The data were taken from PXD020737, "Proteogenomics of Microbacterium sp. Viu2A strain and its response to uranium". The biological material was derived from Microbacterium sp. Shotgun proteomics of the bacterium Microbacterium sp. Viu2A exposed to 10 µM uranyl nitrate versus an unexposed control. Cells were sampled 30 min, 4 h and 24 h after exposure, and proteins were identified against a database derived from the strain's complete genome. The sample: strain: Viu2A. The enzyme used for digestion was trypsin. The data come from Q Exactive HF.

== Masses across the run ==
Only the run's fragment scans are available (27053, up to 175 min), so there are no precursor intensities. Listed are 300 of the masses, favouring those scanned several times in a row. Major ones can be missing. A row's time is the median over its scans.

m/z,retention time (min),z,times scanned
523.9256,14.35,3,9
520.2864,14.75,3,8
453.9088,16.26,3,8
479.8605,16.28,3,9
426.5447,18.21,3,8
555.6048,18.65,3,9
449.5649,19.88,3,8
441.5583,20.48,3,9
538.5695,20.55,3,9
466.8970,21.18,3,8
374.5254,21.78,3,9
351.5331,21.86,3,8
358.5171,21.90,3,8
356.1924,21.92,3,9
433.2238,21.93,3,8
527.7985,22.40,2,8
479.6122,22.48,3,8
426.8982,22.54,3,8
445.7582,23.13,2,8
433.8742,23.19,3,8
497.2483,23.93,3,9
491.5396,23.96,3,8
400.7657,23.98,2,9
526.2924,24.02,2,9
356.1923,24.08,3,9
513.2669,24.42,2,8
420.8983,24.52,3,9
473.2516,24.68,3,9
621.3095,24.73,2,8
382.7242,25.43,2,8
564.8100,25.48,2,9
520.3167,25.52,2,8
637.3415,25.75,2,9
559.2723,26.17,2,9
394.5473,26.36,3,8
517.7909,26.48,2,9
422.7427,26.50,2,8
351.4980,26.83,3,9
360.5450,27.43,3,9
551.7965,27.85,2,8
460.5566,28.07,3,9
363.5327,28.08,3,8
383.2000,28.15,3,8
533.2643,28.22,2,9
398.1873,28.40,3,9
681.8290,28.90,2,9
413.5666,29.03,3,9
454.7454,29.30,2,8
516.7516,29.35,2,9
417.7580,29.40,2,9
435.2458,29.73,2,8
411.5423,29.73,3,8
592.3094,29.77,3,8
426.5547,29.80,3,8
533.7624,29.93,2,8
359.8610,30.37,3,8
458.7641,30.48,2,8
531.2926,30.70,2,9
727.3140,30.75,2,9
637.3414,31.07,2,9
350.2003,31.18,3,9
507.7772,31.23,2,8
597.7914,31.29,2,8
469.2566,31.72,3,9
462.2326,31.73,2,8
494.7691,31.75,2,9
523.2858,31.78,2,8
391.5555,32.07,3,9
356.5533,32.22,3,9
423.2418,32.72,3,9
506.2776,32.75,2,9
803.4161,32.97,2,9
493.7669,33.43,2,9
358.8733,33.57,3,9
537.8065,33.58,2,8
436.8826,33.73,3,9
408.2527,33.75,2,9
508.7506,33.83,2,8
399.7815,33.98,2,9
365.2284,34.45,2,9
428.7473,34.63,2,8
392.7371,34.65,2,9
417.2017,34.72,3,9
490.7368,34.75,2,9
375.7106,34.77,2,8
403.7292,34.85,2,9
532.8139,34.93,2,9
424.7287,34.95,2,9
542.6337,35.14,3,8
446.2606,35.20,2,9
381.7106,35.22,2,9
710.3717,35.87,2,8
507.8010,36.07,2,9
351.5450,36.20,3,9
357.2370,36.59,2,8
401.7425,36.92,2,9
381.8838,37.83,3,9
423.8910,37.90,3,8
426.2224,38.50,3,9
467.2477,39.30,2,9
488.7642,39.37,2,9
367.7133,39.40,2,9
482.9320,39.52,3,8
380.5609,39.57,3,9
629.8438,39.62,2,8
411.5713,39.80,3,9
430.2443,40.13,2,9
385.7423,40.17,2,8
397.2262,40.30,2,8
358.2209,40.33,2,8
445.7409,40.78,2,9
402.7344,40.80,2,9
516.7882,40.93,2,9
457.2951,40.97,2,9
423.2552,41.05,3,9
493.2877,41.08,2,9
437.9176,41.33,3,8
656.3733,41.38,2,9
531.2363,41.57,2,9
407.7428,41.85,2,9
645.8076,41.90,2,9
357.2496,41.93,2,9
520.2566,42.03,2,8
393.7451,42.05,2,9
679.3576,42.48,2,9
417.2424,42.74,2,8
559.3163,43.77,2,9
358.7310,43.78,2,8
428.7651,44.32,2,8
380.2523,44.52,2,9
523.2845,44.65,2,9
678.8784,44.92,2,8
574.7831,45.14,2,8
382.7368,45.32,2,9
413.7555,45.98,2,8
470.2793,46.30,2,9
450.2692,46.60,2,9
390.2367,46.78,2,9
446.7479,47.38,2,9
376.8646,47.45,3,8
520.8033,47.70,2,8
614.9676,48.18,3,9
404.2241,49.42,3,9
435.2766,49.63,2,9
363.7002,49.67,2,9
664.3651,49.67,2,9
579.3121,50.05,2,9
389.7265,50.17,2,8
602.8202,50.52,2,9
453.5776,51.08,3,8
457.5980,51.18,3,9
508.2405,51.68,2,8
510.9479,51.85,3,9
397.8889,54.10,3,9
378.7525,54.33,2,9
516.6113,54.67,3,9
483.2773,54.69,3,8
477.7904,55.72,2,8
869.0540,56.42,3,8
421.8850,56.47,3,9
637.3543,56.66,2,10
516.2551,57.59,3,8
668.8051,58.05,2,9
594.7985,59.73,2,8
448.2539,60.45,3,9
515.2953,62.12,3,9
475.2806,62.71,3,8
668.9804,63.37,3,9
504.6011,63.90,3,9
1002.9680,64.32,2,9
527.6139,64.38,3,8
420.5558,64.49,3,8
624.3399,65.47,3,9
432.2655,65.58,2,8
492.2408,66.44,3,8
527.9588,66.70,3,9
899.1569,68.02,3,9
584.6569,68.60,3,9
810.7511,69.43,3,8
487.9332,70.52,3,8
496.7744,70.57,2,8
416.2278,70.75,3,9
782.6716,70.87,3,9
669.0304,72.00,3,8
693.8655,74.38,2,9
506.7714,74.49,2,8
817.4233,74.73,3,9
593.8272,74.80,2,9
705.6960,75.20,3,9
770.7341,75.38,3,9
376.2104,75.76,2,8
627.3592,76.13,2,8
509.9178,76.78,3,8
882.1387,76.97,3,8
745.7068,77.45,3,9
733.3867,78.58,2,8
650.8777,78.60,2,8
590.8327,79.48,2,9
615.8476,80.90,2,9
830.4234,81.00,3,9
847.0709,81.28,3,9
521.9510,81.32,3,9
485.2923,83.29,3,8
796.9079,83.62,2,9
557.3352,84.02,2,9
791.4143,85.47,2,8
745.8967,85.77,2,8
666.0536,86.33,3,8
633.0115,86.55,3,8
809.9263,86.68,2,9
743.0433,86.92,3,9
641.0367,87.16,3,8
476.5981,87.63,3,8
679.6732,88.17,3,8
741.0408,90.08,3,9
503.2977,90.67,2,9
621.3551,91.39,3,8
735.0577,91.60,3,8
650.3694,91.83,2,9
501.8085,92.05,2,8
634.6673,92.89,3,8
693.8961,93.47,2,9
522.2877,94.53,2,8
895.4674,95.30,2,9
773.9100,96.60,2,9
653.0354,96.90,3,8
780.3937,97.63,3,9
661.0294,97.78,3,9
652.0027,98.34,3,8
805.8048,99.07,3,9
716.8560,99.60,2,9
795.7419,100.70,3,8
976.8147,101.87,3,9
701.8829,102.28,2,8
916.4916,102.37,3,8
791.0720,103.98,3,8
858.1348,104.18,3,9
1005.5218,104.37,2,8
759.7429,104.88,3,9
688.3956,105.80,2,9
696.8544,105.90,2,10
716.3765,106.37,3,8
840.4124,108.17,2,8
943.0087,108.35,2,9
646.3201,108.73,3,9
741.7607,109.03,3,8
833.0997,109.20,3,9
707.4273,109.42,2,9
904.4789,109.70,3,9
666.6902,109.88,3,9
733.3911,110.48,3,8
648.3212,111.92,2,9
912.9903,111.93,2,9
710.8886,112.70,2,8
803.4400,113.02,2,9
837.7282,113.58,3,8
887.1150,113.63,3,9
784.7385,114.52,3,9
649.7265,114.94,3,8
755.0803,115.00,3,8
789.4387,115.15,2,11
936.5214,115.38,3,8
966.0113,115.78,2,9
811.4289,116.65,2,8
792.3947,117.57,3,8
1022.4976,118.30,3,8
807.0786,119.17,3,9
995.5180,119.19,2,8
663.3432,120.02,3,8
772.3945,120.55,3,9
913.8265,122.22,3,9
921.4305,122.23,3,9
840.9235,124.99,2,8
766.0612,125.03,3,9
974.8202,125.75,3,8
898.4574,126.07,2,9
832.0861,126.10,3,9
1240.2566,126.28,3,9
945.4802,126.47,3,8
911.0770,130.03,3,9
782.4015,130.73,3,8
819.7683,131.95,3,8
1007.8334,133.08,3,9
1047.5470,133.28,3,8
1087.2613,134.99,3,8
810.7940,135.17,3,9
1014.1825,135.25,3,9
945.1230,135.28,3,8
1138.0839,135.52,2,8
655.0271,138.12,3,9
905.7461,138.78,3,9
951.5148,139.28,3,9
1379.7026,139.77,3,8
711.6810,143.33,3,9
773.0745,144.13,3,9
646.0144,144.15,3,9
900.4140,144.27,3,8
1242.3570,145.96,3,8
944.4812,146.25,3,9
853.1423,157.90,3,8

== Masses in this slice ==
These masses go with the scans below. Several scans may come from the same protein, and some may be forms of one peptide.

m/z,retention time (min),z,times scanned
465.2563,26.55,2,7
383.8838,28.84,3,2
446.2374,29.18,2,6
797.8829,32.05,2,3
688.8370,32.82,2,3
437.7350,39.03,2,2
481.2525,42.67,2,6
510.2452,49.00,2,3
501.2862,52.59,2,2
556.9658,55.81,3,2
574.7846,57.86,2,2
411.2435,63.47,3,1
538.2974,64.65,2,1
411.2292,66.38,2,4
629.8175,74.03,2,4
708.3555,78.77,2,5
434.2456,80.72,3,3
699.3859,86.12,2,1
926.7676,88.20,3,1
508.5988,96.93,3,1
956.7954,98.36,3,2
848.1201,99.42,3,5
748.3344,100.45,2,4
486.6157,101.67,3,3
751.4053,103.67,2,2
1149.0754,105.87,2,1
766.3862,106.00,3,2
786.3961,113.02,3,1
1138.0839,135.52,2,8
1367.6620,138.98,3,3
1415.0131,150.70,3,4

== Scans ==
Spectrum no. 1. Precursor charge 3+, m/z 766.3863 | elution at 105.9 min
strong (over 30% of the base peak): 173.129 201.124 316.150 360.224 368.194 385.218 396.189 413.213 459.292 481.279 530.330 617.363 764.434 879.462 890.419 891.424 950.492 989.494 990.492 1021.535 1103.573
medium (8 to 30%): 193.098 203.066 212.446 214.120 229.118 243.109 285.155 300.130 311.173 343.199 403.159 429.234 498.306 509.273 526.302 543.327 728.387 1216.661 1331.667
Best match: GGQGLIGYIDSSQAADFSAVNVK (very high, 99%)
Protein: Phosphate ABC transporter substrate-binding protein PstS (pstS, A0ACD4B4D9, Microbacterium maritypicum)
Peaks accounted for: 201.124 internal ID-CO; 203.066 internal DS; 214.120 internal VN; 229.118 internal ID; 243.109 b3; 285.155 internal AVN; 300.130 b4; 316.150 internal IDS; 343.199 y3-NH3; 360.224 y3; 385.218 a5; 396.189 b5-NH3; 413.213 b5; 459.292 y4; 498.306 a6; 509.273 b6-NH3; 526.302 b6; 530.330 y5; 617.363 y6; 764.434 y7; 879.462 y8; 950.492 y9; 1021.535 y10

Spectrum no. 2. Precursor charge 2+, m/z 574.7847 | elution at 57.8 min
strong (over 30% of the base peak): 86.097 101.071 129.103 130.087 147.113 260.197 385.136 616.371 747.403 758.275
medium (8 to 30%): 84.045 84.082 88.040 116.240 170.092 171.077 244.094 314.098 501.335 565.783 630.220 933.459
Best match: QSDAMDQLIK (very high, 99%)
Protein: Iron siderophore-binding protein (MLI01_24830, A0A4Y4B727, Microbacterium maritypicum)
Peaks accounted for: 84.045 imm(Q-NH3); 84.082 imm(K-NH3); 86.097 imm(L/I); 88.040 imm(D); 101.071 a1; 129.103 y1-H2O; 130.087 y1-NH3; 147.113 y1; 244.094 internal DQ; 260.197 y2; 314.098 b3-NH3; 385.136 b4-NH3; 501.335 y4; 565.783 precursor-H2O++; 616.371 y5; 630.220 b6-H2O; 747.403 y6; 758.275 b7-H2O; 933.459 y8

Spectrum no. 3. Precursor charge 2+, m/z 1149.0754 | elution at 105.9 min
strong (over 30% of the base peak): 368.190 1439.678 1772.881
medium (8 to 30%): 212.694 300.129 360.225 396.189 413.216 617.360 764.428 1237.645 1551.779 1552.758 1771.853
Same neutral mass as scan 1, in a different charge state and at about the same time. Shared peaks include that scan's b4, b5, y3, y6 and y7.
Best match: GGQGLIGYIDSSQAADFSAVNVK (high, 90%)
Protein: Phosphate ABC transporter substrate-binding protein PstS (pstS, A0ACD4B4D9, Microbacterium maritypicum)
Peaks accounted for: 300.129 b4; 360.225 y3; 396.189 b5-NH3; 413.216 b5; 617.360 y6; 764.428 y7; 1551.779 y15; 1771.853 y17

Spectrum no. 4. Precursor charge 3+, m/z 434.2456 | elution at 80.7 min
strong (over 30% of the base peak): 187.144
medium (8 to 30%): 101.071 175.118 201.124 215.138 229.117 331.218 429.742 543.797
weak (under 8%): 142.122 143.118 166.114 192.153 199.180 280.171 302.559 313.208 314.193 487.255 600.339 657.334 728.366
Best match: TLLDIADLDRR (very high, 99%)
Protein: C4-type zinc ribbon domain-containing protein (NMQ05_08280, A0ACD4BBL3, Microbacterium maritypicum)
Peaks accounted for: 166.114 y2++; 175.118 y1; 187.144 a2; 201.124 internal LD-CO; 215.138 b2; 229.117 internal LD; 280.171 y4++; 313.208 y2-H2O; 314.193 y2-NH3; 331.218 y2; 429.742 y7++; 487.255 y8++; 543.797 y9++; 600.339 y10++; 657.334 y5-NH3; 728.366 y6-NH3

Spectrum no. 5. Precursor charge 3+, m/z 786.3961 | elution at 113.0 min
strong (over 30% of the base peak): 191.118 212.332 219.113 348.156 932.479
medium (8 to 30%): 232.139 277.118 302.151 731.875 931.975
Best match: AFEFPGFVPAYIRPQFEEGR (high, 90%)
Protein: Urocanate hydratase (hutU, A0AAJ6ANV2, Microbacterium maritypicum)
Peaks accounted for: 191.118 a2; 219.113 b2; 232.139 y2; 277.118 internal FE; 302.151 internal FPG; 348.156 b3; 731.875 y12++; 931.975 y16++

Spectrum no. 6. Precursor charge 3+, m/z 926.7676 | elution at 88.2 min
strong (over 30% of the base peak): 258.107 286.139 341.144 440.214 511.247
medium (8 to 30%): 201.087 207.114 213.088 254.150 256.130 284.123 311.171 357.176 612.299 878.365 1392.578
Best match: VGEATATVLTNDLTHDYVHENSAYAS (low, 60%); else anything else (low, 40%)
Protein: Arginine biosynthesis bifunctional protein ArgJ (argJ, A0AAJ6AQ81, Microbacterium maritypicum), if the peptide is right
Peaks accounted for: 201.087 internal EA; 258.107 internal GEA; 286.139 b3; 357.176 b4; 440.214 b5-H2O; 511.247 b6-H2O; 612.299 b7-H2O; 878.365 y8; 1392.578 y12

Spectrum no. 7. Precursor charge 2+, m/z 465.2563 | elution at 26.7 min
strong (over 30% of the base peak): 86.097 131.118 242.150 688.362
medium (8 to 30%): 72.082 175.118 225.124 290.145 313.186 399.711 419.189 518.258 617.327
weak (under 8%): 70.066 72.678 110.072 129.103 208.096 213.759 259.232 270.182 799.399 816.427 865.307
Best match: IQAVVEDR (very high, 99%)
Protein: ABC transporter ATP-binding protein (NMQ05_11845, A0ACD4B2I8, Microbacterium maritypicum)
Peaks accounted for: 72.082 imm(V); 86.097 imm(L/I); 175.118 y1; 225.124 b2-NH3; 242.150 b2; 270.182 internal AVV; 290.145 y2; 313.186 b3; 399.711 y7-H2O++; 419.189 y3; 518.258 y4; 617.327 y5; 688.362 y6; 799.399 y7-NH3; 816.427 y7

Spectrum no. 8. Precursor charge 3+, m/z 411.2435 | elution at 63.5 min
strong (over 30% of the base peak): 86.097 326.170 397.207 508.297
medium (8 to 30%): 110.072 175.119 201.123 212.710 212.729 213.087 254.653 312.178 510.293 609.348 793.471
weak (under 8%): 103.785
Best match: LPDLAITPVHR (very high, 99%)
Protein: Phosphate ABC transporter substrate-binding protein PstS (pstS, A0ACD4B4D9, Microbacterium maritypicum)
Peaks accounted for: 86.097 imm(L/I); 110.072 imm(H); 175.119 y1; 213.087 internal PD; 254.653 y4++; 312.178 y2; 326.170 b3; 397.207 internal PDLA; 508.297 y4; 510.293 b5; 609.348 y5; 793.471 y7

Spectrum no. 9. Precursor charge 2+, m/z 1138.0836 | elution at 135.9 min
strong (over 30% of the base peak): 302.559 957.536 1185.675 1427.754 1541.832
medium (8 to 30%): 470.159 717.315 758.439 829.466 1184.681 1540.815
Best match: ASFTAEQLNENIGAALEEIVR (high, 90%)
Protein: 50S ribosomal protein L1 (rplA, A0ACD4B4H9, Microbacterium maritypicum)
Peaks accounted for: 717.315 b7-H2O; 758.439 y6; 829.466 y7; 957.536 y9; 1184.681 y11; 1185.675 y11 M+1; 1427.754 y13; 1540.815 y14

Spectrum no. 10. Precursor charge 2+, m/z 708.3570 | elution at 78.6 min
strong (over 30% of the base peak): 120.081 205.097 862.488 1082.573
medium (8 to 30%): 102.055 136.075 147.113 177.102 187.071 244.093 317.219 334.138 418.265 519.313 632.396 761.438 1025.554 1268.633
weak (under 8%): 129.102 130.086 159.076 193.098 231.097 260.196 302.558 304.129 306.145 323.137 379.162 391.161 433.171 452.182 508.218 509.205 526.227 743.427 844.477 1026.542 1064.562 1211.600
Best match: FGEGYTELTTGLK (very high, 99%)
Protein: WXG100 family type VII secretion target (F6W70_12220, A0AAD3X157, Microbacterium maritypicum)
Peaks accounted for: 102.055 imm(E); 120.081 imm(F); 129.102 y1-H2O; 130.086 y1-NH3; 136.075 imm(Y); 147.113 y1; 159.076 internal TG; 177.102 a2; 187.071 internal GE; 205.097 b2; 231.097 internal TE; 244.093 internal GEG; 260.196 y2; 306.145 a3; 317.219 y3; 334.138 b3; 391.161 b4; 418.265 y4; 519.313 y5; 632.396 y6; 743.427 y7-H2O; 761.438 y7; 844.477 y8-H2O; 862.488 y8; 1025.554 y9; 1064.562 y10-H2O; 1082.573 y10; 1268.633 y12

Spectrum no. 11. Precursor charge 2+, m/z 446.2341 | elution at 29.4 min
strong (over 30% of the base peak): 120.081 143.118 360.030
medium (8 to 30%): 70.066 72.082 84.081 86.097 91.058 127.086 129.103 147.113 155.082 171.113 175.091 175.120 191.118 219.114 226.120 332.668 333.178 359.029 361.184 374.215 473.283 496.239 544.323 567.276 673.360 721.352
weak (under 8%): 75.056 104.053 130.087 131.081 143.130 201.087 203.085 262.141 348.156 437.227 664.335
Best match: GIGPAYADK (very high, 99%)
Protein: Adenylosuccinate synthase (NMQ05_00465, A0ACD4B5X1, Microbacterium maritypicum)
Peaks accounted for: 70.066 imm(P); 84.081 imm(K-NH3); 86.097 imm(L/I); 127.086 internal GP-CO; 129.103 y1-H2O; 130.087 y1-NH3; 143.118 a2; 147.113 y1; 155.082 internal GP; 171.113 b2; 226.120 internal GPA; 262.141 y2; 332.668 y6++; 333.178 y3; 361.184 y7++; 437.227 precursor-H2O++; 496.239 y4; 567.276 y5; 664.335 y6; 721.352 y7
Likely interfering peptide: FAEAVAAGR/2 at m/z 446.24, with 175.120 y1; 219.114 b2; 348.156 b3; 374.215 y4; 473.283 y5; 544.323 y6; 673.360 y7

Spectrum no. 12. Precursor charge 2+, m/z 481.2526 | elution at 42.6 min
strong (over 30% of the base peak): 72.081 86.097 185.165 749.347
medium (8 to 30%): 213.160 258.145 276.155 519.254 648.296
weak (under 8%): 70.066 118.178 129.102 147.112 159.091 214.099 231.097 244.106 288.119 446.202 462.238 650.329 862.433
Best match: VITEGWEK (very high, 99%)
Protein: Glucose-6-phosphate dehydrogenase assembly protein OpcA (NMQ05_08020, A0ACD4BA87, Microbacterium maritypicum)
Peaks accounted for: 72.081 imm(V); 86.097 imm(L/I); 129.102 y1-H2O; 147.112 y1; 159.091 imm(W); 185.165 a2; 213.160 b2; 231.097 internal TE; 244.106 internal GW; 258.145 y2-H2O; 276.155 y2; 288.119 internal TEG; 462.238 y3; 519.254 y4; 648.296 y5; 749.347 y6; 862.433 y7

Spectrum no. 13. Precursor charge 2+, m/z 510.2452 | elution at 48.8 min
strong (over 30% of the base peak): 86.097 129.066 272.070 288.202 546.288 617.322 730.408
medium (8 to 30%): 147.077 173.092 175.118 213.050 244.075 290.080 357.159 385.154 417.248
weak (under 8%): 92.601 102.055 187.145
Best match: EC[+57.0215]LAEELR (very high, 99%)
Protein: Glucose-6-phosphate dehydrogenase assembly protein OpcA (NMQ05_08020, A0ACD4BA87, Microbacterium maritypicum)
Peaks accounted for: 86.097 imm(L/I); 102.055 a1; 175.118 y1; 272.070 b2-H2O; 288.202 y2; 290.080 b2; 385.154 b3-H2O; 417.248 y3; 546.288 y4; 617.322 y5; 730.408 y6

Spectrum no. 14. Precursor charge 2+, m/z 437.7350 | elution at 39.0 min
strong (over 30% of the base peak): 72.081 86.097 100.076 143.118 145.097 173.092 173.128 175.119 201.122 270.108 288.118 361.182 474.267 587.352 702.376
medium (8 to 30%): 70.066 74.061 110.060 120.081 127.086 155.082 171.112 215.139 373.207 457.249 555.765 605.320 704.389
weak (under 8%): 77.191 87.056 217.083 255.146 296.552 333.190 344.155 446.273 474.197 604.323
Best match: ATDLLGER (very high, 99%)
Protein: Adenylosuccinate synthase (NMQ05_00465, A0ACD4B5X1, Microbacterium maritypicum)
Peaks accounted for: 74.061 imm(T); 86.097 imm(L/I); 143.118 internal LG-CO; 145.097 a2; 155.082 b2-H2O; 171.112 internal LG; 173.092 b2; 175.119 y1; 217.083 internal TD; 270.108 b3-H2O; 288.118 b3; 344.155 y3-NH3; 361.182 y3; 474.267 y4; 587.352 y5; 702.376 y6

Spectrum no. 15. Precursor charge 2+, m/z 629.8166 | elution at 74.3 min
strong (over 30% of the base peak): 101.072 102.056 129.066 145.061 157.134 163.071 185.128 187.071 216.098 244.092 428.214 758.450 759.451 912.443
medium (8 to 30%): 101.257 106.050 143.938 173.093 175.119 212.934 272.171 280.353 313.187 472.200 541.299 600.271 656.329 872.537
Best match: AIQDLDQQLAGS (very high, 99%)
Protein: WXG100 family type VII secretion target (F6W70_12220, A0AAD3X157, Microbacterium maritypicum)
Peaks accounted for: 101.072 imm(Q); 106.050 y1; 129.066 internal AG; 145.061 y2-H2O; 157.134 a2; 163.071 y2; 185.128 b2; 216.098 y3-H2O; 244.092 internal QD; 313.187 b3; 428.214 b4; 541.299 b5; 656.329 b6; 912.443 b8

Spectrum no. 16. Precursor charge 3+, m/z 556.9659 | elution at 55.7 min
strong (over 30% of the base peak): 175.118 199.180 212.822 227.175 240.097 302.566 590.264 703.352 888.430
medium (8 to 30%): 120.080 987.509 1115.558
Best match: ILQQAGAVNAIYHDR (very high, 99%)
Protein: DUF1254 domain-containing protein (PWF71_12970, A0AAJ5V773, Microbacterium maritypicum)
Peaks accounted for: 175.118 y1; 199.180 a2; 227.175 b2; 590.264 y4; 703.352 y5; 888.430 y7; 1115.558 y10

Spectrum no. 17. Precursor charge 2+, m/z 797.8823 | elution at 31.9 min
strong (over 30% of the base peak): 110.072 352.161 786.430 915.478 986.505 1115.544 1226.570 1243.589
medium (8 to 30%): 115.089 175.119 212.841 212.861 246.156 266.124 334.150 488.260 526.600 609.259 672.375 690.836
Best match: VDHQEAENALNQAR (very high, 99%)
Protein: YajQ family cyclic di-GMP-binding protein (NMQ05_14680, A0ACD4B4C5, Microbacterium maritypicum)
Peaks accounted for: 110.072 imm(H); 175.119 y1; 246.156 y2; 266.124 internal HQ; 334.150 b3-H2O; 352.161 b3; 488.260 y4; 609.259 b5; 672.375 y6; 690.836 y12++; 786.430 y7; 915.478 y8; 986.505 y9; 1115.544 y10; 1226.570 y11-NH3; 1243.589 y11

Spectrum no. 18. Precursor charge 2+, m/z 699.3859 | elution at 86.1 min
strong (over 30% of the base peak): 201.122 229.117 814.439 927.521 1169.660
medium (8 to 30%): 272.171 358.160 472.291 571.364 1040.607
Best match: VEELLDQVSLPR (very high, 99%)
Protein: ABC transporter ATP-binding protein (NMQ05_11845, A0ACD4B2I8, Microbacterium maritypicum)
Peaks accounted for: 201.122 a2; 229.117 b2; 272.171 y2; 358.160 b3; 472.291 y4; 814.439 y7; 927.521 y8; 1040.607 y9; 1169.660 y10

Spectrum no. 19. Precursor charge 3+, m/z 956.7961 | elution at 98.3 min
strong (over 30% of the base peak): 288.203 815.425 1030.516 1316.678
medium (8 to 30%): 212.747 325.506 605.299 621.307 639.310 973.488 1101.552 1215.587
Best match: AFFTTAISAEGQDAAATNAGSAPISDDLR (high, 90%)
Protein: Phosphate ABC transporter substrate-binding protein PstS (pstS, A0ACD4B4D9, Microbacterium maritypicum)
Peaks accounted for: 288.203 y2; 605.299 y5; 621.307 b6-H2O; 639.310 b6; 815.425 y7; 973.488 y9; 1030.516 y10; 1101.552 y11; 1215.587 y12

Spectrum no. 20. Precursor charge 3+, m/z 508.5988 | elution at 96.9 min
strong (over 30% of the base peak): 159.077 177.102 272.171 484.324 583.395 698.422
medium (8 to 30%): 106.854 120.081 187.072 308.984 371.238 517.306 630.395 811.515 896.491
Best match: DAQALEHELASLAR (high, 90%)
Protein: C4-type zinc ribbon domain-containing protein (NMQ05_08280, A0ACD4BBL3, Microbacterium maritypicum)
Peaks accounted for: 159.077 a2; 187.072 b2; 517.306 y5; 630.395 y6; 896.491 y8

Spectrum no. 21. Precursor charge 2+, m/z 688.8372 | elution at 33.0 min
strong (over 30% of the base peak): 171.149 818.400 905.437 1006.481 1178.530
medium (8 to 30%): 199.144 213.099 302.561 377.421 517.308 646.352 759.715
Best match: VVGDTSGDEGTLAR (high, 90%)
Protein: Ribosome small subunit-dependent GTPase A (rsgA, A0ACD4B227, Microbacterium maritypicum)
Peaks accounted for: 171.149 a2; 199.144 b2; 517.308 y5; 646.352 y6; 818.400 y8; 905.437 y9; 1006.481 y10; 1178.530 y12

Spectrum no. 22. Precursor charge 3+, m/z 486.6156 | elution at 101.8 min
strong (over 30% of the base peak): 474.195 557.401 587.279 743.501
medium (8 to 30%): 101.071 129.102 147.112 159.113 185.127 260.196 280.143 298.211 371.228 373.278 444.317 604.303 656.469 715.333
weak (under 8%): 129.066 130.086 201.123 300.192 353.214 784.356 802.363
Best match: SRDDLQSVIALLK (very high, 99%)
Protein: YajQ family cyclic di-GMP-binding protein (NMQ05_14680, A0ACD4B4C5, Microbacterium maritypicum)
Peaks accounted for: 101.071 imm(Q); 129.102 y1-H2O; 130.086 y1-NH3; 147.112 y1; 185.127 internal IA; 260.196 y2; 298.211 internal IAL; 300.192 internal SVI; 371.228 internal SVIA; 373.278 y3; 444.317 y4; 474.195 b4; 557.401 y5; 587.279 b5; 656.469 y6; 715.333 b6; 743.501 y7; 784.356 b7-H2O; 802.363 b7

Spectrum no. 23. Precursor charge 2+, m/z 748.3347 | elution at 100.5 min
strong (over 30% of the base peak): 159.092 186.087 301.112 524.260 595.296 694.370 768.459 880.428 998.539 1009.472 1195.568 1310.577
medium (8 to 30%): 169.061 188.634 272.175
Best match: GQDWEDAVAYWR (very high, 99%)
Protein: 3-isopropylmalate dehydratase large subunit (leuC, A0ACD4B1P6, Microbacterium maritypicum)
Peaks accounted for: 159.092 imm(W); 169.061 b2-NH3; 186.087 b2; 301.112 b3; 524.260 y3; 595.296 y4; 694.370 y5; 880.428 y7; 1009.472 y8; 1310.577 y10

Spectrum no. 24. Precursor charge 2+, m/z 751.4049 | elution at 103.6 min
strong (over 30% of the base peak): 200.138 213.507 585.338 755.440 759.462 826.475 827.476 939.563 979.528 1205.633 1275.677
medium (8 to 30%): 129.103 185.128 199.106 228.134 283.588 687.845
Best match: NLDGYLAGIPAELR (high, 90%)
Protein: Chorismate synthase (aroC, A0AAJ5VEA1, Microbacterium maritypicum)
Peaks accounted for: 200.138 a2; 228.134 b2; 585.338 y5; 755.440 y7; 826.475 y8; 939.563 y9

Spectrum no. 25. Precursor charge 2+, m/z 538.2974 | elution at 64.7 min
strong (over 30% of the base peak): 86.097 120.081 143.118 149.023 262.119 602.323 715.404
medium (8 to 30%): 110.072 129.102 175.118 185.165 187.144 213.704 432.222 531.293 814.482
Best match: GGFVLAVQER (very high, 99%)
Protein: Signal recognition particle receptor FtsY (ftsY, A0A4Y4B6J2, Microbacterium maritypicum)
Peaks accounted for: 86.097 imm(L/I); 120.081 imm(F); 175.118 y1; 262.119 b3; 432.222 y3; 531.293 y4; 602.323 y5; 715.404 y6; 814.482 y7

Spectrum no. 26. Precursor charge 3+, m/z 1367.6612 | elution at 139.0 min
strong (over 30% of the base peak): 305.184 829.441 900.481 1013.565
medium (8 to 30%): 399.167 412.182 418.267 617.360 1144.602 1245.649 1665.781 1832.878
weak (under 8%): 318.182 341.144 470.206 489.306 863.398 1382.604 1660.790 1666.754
Best match: none found

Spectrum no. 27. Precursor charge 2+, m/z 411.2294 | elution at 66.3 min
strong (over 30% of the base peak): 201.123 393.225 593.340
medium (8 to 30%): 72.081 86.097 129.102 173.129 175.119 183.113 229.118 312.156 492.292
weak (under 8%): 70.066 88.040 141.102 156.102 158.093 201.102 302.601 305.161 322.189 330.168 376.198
Best match: DLTVAFR (very high, 99%)
Protein: ABC transporter ATP-binding protein (NMQ05_11845, A0ACD4B2I8, Microbacterium maritypicum)
Peaks accounted for: 72.081 imm(V); 86.097 imm(L/I); 88.040 a1; 158.093 y1-NH3; 175.119 y1; 201.123 a2; 229.118 b2; 305.161 y2-NH3; 312.156 b3-H2O; 322.189 y2; 330.168 b3; 376.198 y3-NH3; 393.225 y3; 492.292 y4; 593.340 y5

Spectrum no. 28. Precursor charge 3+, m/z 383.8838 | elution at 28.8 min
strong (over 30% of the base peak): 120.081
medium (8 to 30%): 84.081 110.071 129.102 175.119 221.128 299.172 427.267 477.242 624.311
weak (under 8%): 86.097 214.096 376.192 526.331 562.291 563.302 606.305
Best match: KVGAAVFTSNR (very high, 99%)
Protein: Arginine biosynthesis bifunctional protein ArgJ (argJ, A0AAJ6AQ81, Microbacterium maritypicum)
Peaks accounted for: 84.081 imm(K-NH3); 120.081 imm(F); 175.119 y1; 299.172 internal VGAA; 376.192 y3; 427.267 b5; 477.242 y4; 526.331 b6; 606.305 y5-H2O; 624.311 y5

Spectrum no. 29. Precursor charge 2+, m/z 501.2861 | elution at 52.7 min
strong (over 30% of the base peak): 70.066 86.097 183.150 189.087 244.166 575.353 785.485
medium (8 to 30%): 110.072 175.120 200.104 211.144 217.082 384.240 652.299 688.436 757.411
Best match: SEPLTVSIR (very high, 99%)
Protein: Antibiotic biosynthesis monooxygenase (PWF71_15130, A0AAJ6APW4, Microbacterium maritypicum)
Peaks accounted for: 70.066 imm(P); 86.097 imm(L/I); 175.120 y1; 183.150 internal PL-CO; 189.087 a2; 211.144 internal PL; 217.082 b2; 384.240 y7-H2O++; 575.353 y5; 688.436 y6; 785.485 y7

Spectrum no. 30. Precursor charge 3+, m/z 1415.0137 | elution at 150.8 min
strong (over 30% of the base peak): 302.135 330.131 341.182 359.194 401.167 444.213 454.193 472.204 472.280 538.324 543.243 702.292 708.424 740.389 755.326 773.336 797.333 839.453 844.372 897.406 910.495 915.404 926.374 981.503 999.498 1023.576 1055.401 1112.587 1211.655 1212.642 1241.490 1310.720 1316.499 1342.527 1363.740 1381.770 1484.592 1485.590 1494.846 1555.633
Best match: unknown

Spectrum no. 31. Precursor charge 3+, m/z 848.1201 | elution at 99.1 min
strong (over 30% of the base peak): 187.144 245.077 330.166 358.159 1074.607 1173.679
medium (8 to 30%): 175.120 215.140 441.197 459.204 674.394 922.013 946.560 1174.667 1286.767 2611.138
Best match: TLDELEPDETLLVQSGKPVGVFR (high, 90%)
Protein: Urocanate hydratase (hutU, A0AAJ6ANV2, Microbacterium maritypicum)
Peaks accounted for: 175.120 y1; 187.144 a2; 215.140 b2; 245.077 internal DE; 330.166 b3; 358.159 internal LDE; 441.197 b4-H2O; 459.204 b4; 674.394 y6; 946.560 y9; 1074.607 y10; 1173.679 y11; 1286.767 y12

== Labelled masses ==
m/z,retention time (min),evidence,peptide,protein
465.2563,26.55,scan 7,IQAVVEDR,ABC transporter ATP-binding protein (A0ACD4B2I8)
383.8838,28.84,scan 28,KVGAAVFTSNR,argJ
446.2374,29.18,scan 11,GIGPAYADK,Adenylosuccinate synthase (A0ACD4B5X1)
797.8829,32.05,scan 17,VDHQEAENALNQAR,YajQ family cyclic di-GMP-binding protein (A0ACD4B4C5)
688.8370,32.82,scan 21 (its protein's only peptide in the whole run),VVGDTSGDEGTLAR,rsgA (rests on one peptide)
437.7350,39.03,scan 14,ATDLLGER,Adenylosuccinate synthase (A0ACD4B5X1)
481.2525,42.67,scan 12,VITEGWEK,Glucose-6-phosphate dehydrogenase assembly protein OpcA (A0ACD4BA87)
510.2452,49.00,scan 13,EC[+57.0215]LAEELR,Glucose-6-phosphate dehydrogenase assembly protein OpcA (A0ACD4BA87)
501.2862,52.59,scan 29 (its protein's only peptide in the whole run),SEPLTVSIR,Antibiotic biosynthesis monooxygenase (A0AAJ6APW4) (rests on one peptide)
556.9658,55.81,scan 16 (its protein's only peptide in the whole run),ILQQAGAVNAIYHDR,DUF1254 domain-containing protein (A0AAJ5V773) (rests on one peptide)
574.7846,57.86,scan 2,QSDAMDQLIK,Iron siderophore-binding protein (A0A4Y4B727)
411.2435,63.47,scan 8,LPDLAITPVHR,pstS
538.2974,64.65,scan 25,GGFVLAVQER,ftsY
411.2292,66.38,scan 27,DLTVAFR,ABC transporter ATP-binding protein (A0ACD4B2I8)
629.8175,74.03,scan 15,AIQDLDQQLAGS,WXG100 family type VII secretion target (A0AAD3X157)
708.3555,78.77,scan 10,FGEGYTELTTGLK,WXG100 family type VII secretion target (A0AAD3X157)
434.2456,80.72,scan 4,TLLDIADLDRR,C4-type zinc ribbon domain-containing protein (A0ACD4BBL3)
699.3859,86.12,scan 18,VEELLDQVSLPR,ABC transporter ATP-binding protein (A0ACD4B2I8)
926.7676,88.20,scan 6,VGEATATVLTNDLTHDYVHENSAYAS (uncertain),"argJ, if the peptide is right"
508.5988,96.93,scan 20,DAQALEHELASLAR,C4-type zinc ribbon domain-containing protein (A0ACD4BBL3)
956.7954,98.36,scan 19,AFFTTAISAEGQDAAATNAGSAPISDDLR,pstS
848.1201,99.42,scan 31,TLDELEPDETLLVQSGKPVGVFR,hutU
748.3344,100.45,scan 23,GQDWEDAVAYWR,leuC
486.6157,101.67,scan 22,SRDDLQSVIALLK,YajQ family cyclic di-GMP-binding protein (A0ACD4B4C5)
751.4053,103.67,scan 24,NLDGYLAGIPAELR,aroC
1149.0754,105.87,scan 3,GGQGLIGYIDSSQAADFSAVNVK,pstS
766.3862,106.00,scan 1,GGQGLIGYIDSSQAADFSAVNVK,pstS
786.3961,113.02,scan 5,AFEFPGFVPAYIRPQFEEGR,hutU
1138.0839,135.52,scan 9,ASFTAEQLNENIGAALEEIVR,rplA
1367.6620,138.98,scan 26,no label,-
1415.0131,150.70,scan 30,no label,-

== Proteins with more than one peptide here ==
- Scans 1, 3, 8 and 19: 3 peptides of Phosphate ABC transporter substrate-binding protein PstS (pstS, A0ACD4B4D9, Microbacterium maritypicum). These scans cover residues 176-186, 237-259 and 329-357 of its 368 residues.
- Scans 4 and 20: 2 peptides of C4-type zinc ribbon domain-containing protein (NMQ05_08280, A0ACD4BBL3, Microbacterium maritypicum). These scans cover residues 10-20 and 94-107 of its 244 residues.
- Scans 5 and 31: 2 peptides of Urocanate hydratase (hutU, A0AAJ6ANV2, Microbacterium maritypicum). These scans cover residues 71-93 and 338-357 of its 554 residues.
- Scans 7, 18 and 27: 3 peptides of ABC transporter ATP-binding protein (NMQ05_11845, A0ACD4B2I8, Microbacterium maritypicum). These scans cover residues 16-22, 274-281 and 423-434 of its 557 residues.
- Scans 10 and 15: 2 peptides of WXG100 family type VII secretion target (F6W70_12220, A0AAD3X157, Microbacterium maritypicum). These scans cover residues 53-65 and 84-95 of its 95 residues.
- Scans 11 and 14: 2 peptides of Adenylosuccinate synthase (NMQ05_00465, A0ACD4B5X1, Microbacterium maritypicum). These scans cover residues 19-26 and 131-139 of its 428 residues.
- Scans 12 and 13: 2 peptides of Glucose-6-phosphate dehydrogenase assembly protein OpcA (NMQ05_08020, A0ACD4BA87, Microbacterium maritypicum). These scans cover residues 278-285 and 296-303 of its 311 residues.
- Scans 17 and 22: 2 peptides of YajQ family cyclic di-GMP-binding protein (NMQ05_14680, A0ACD4B4C5, Microbacterium maritypicum). These scans cover residues 12-25 and 136-148 of its 162 residues.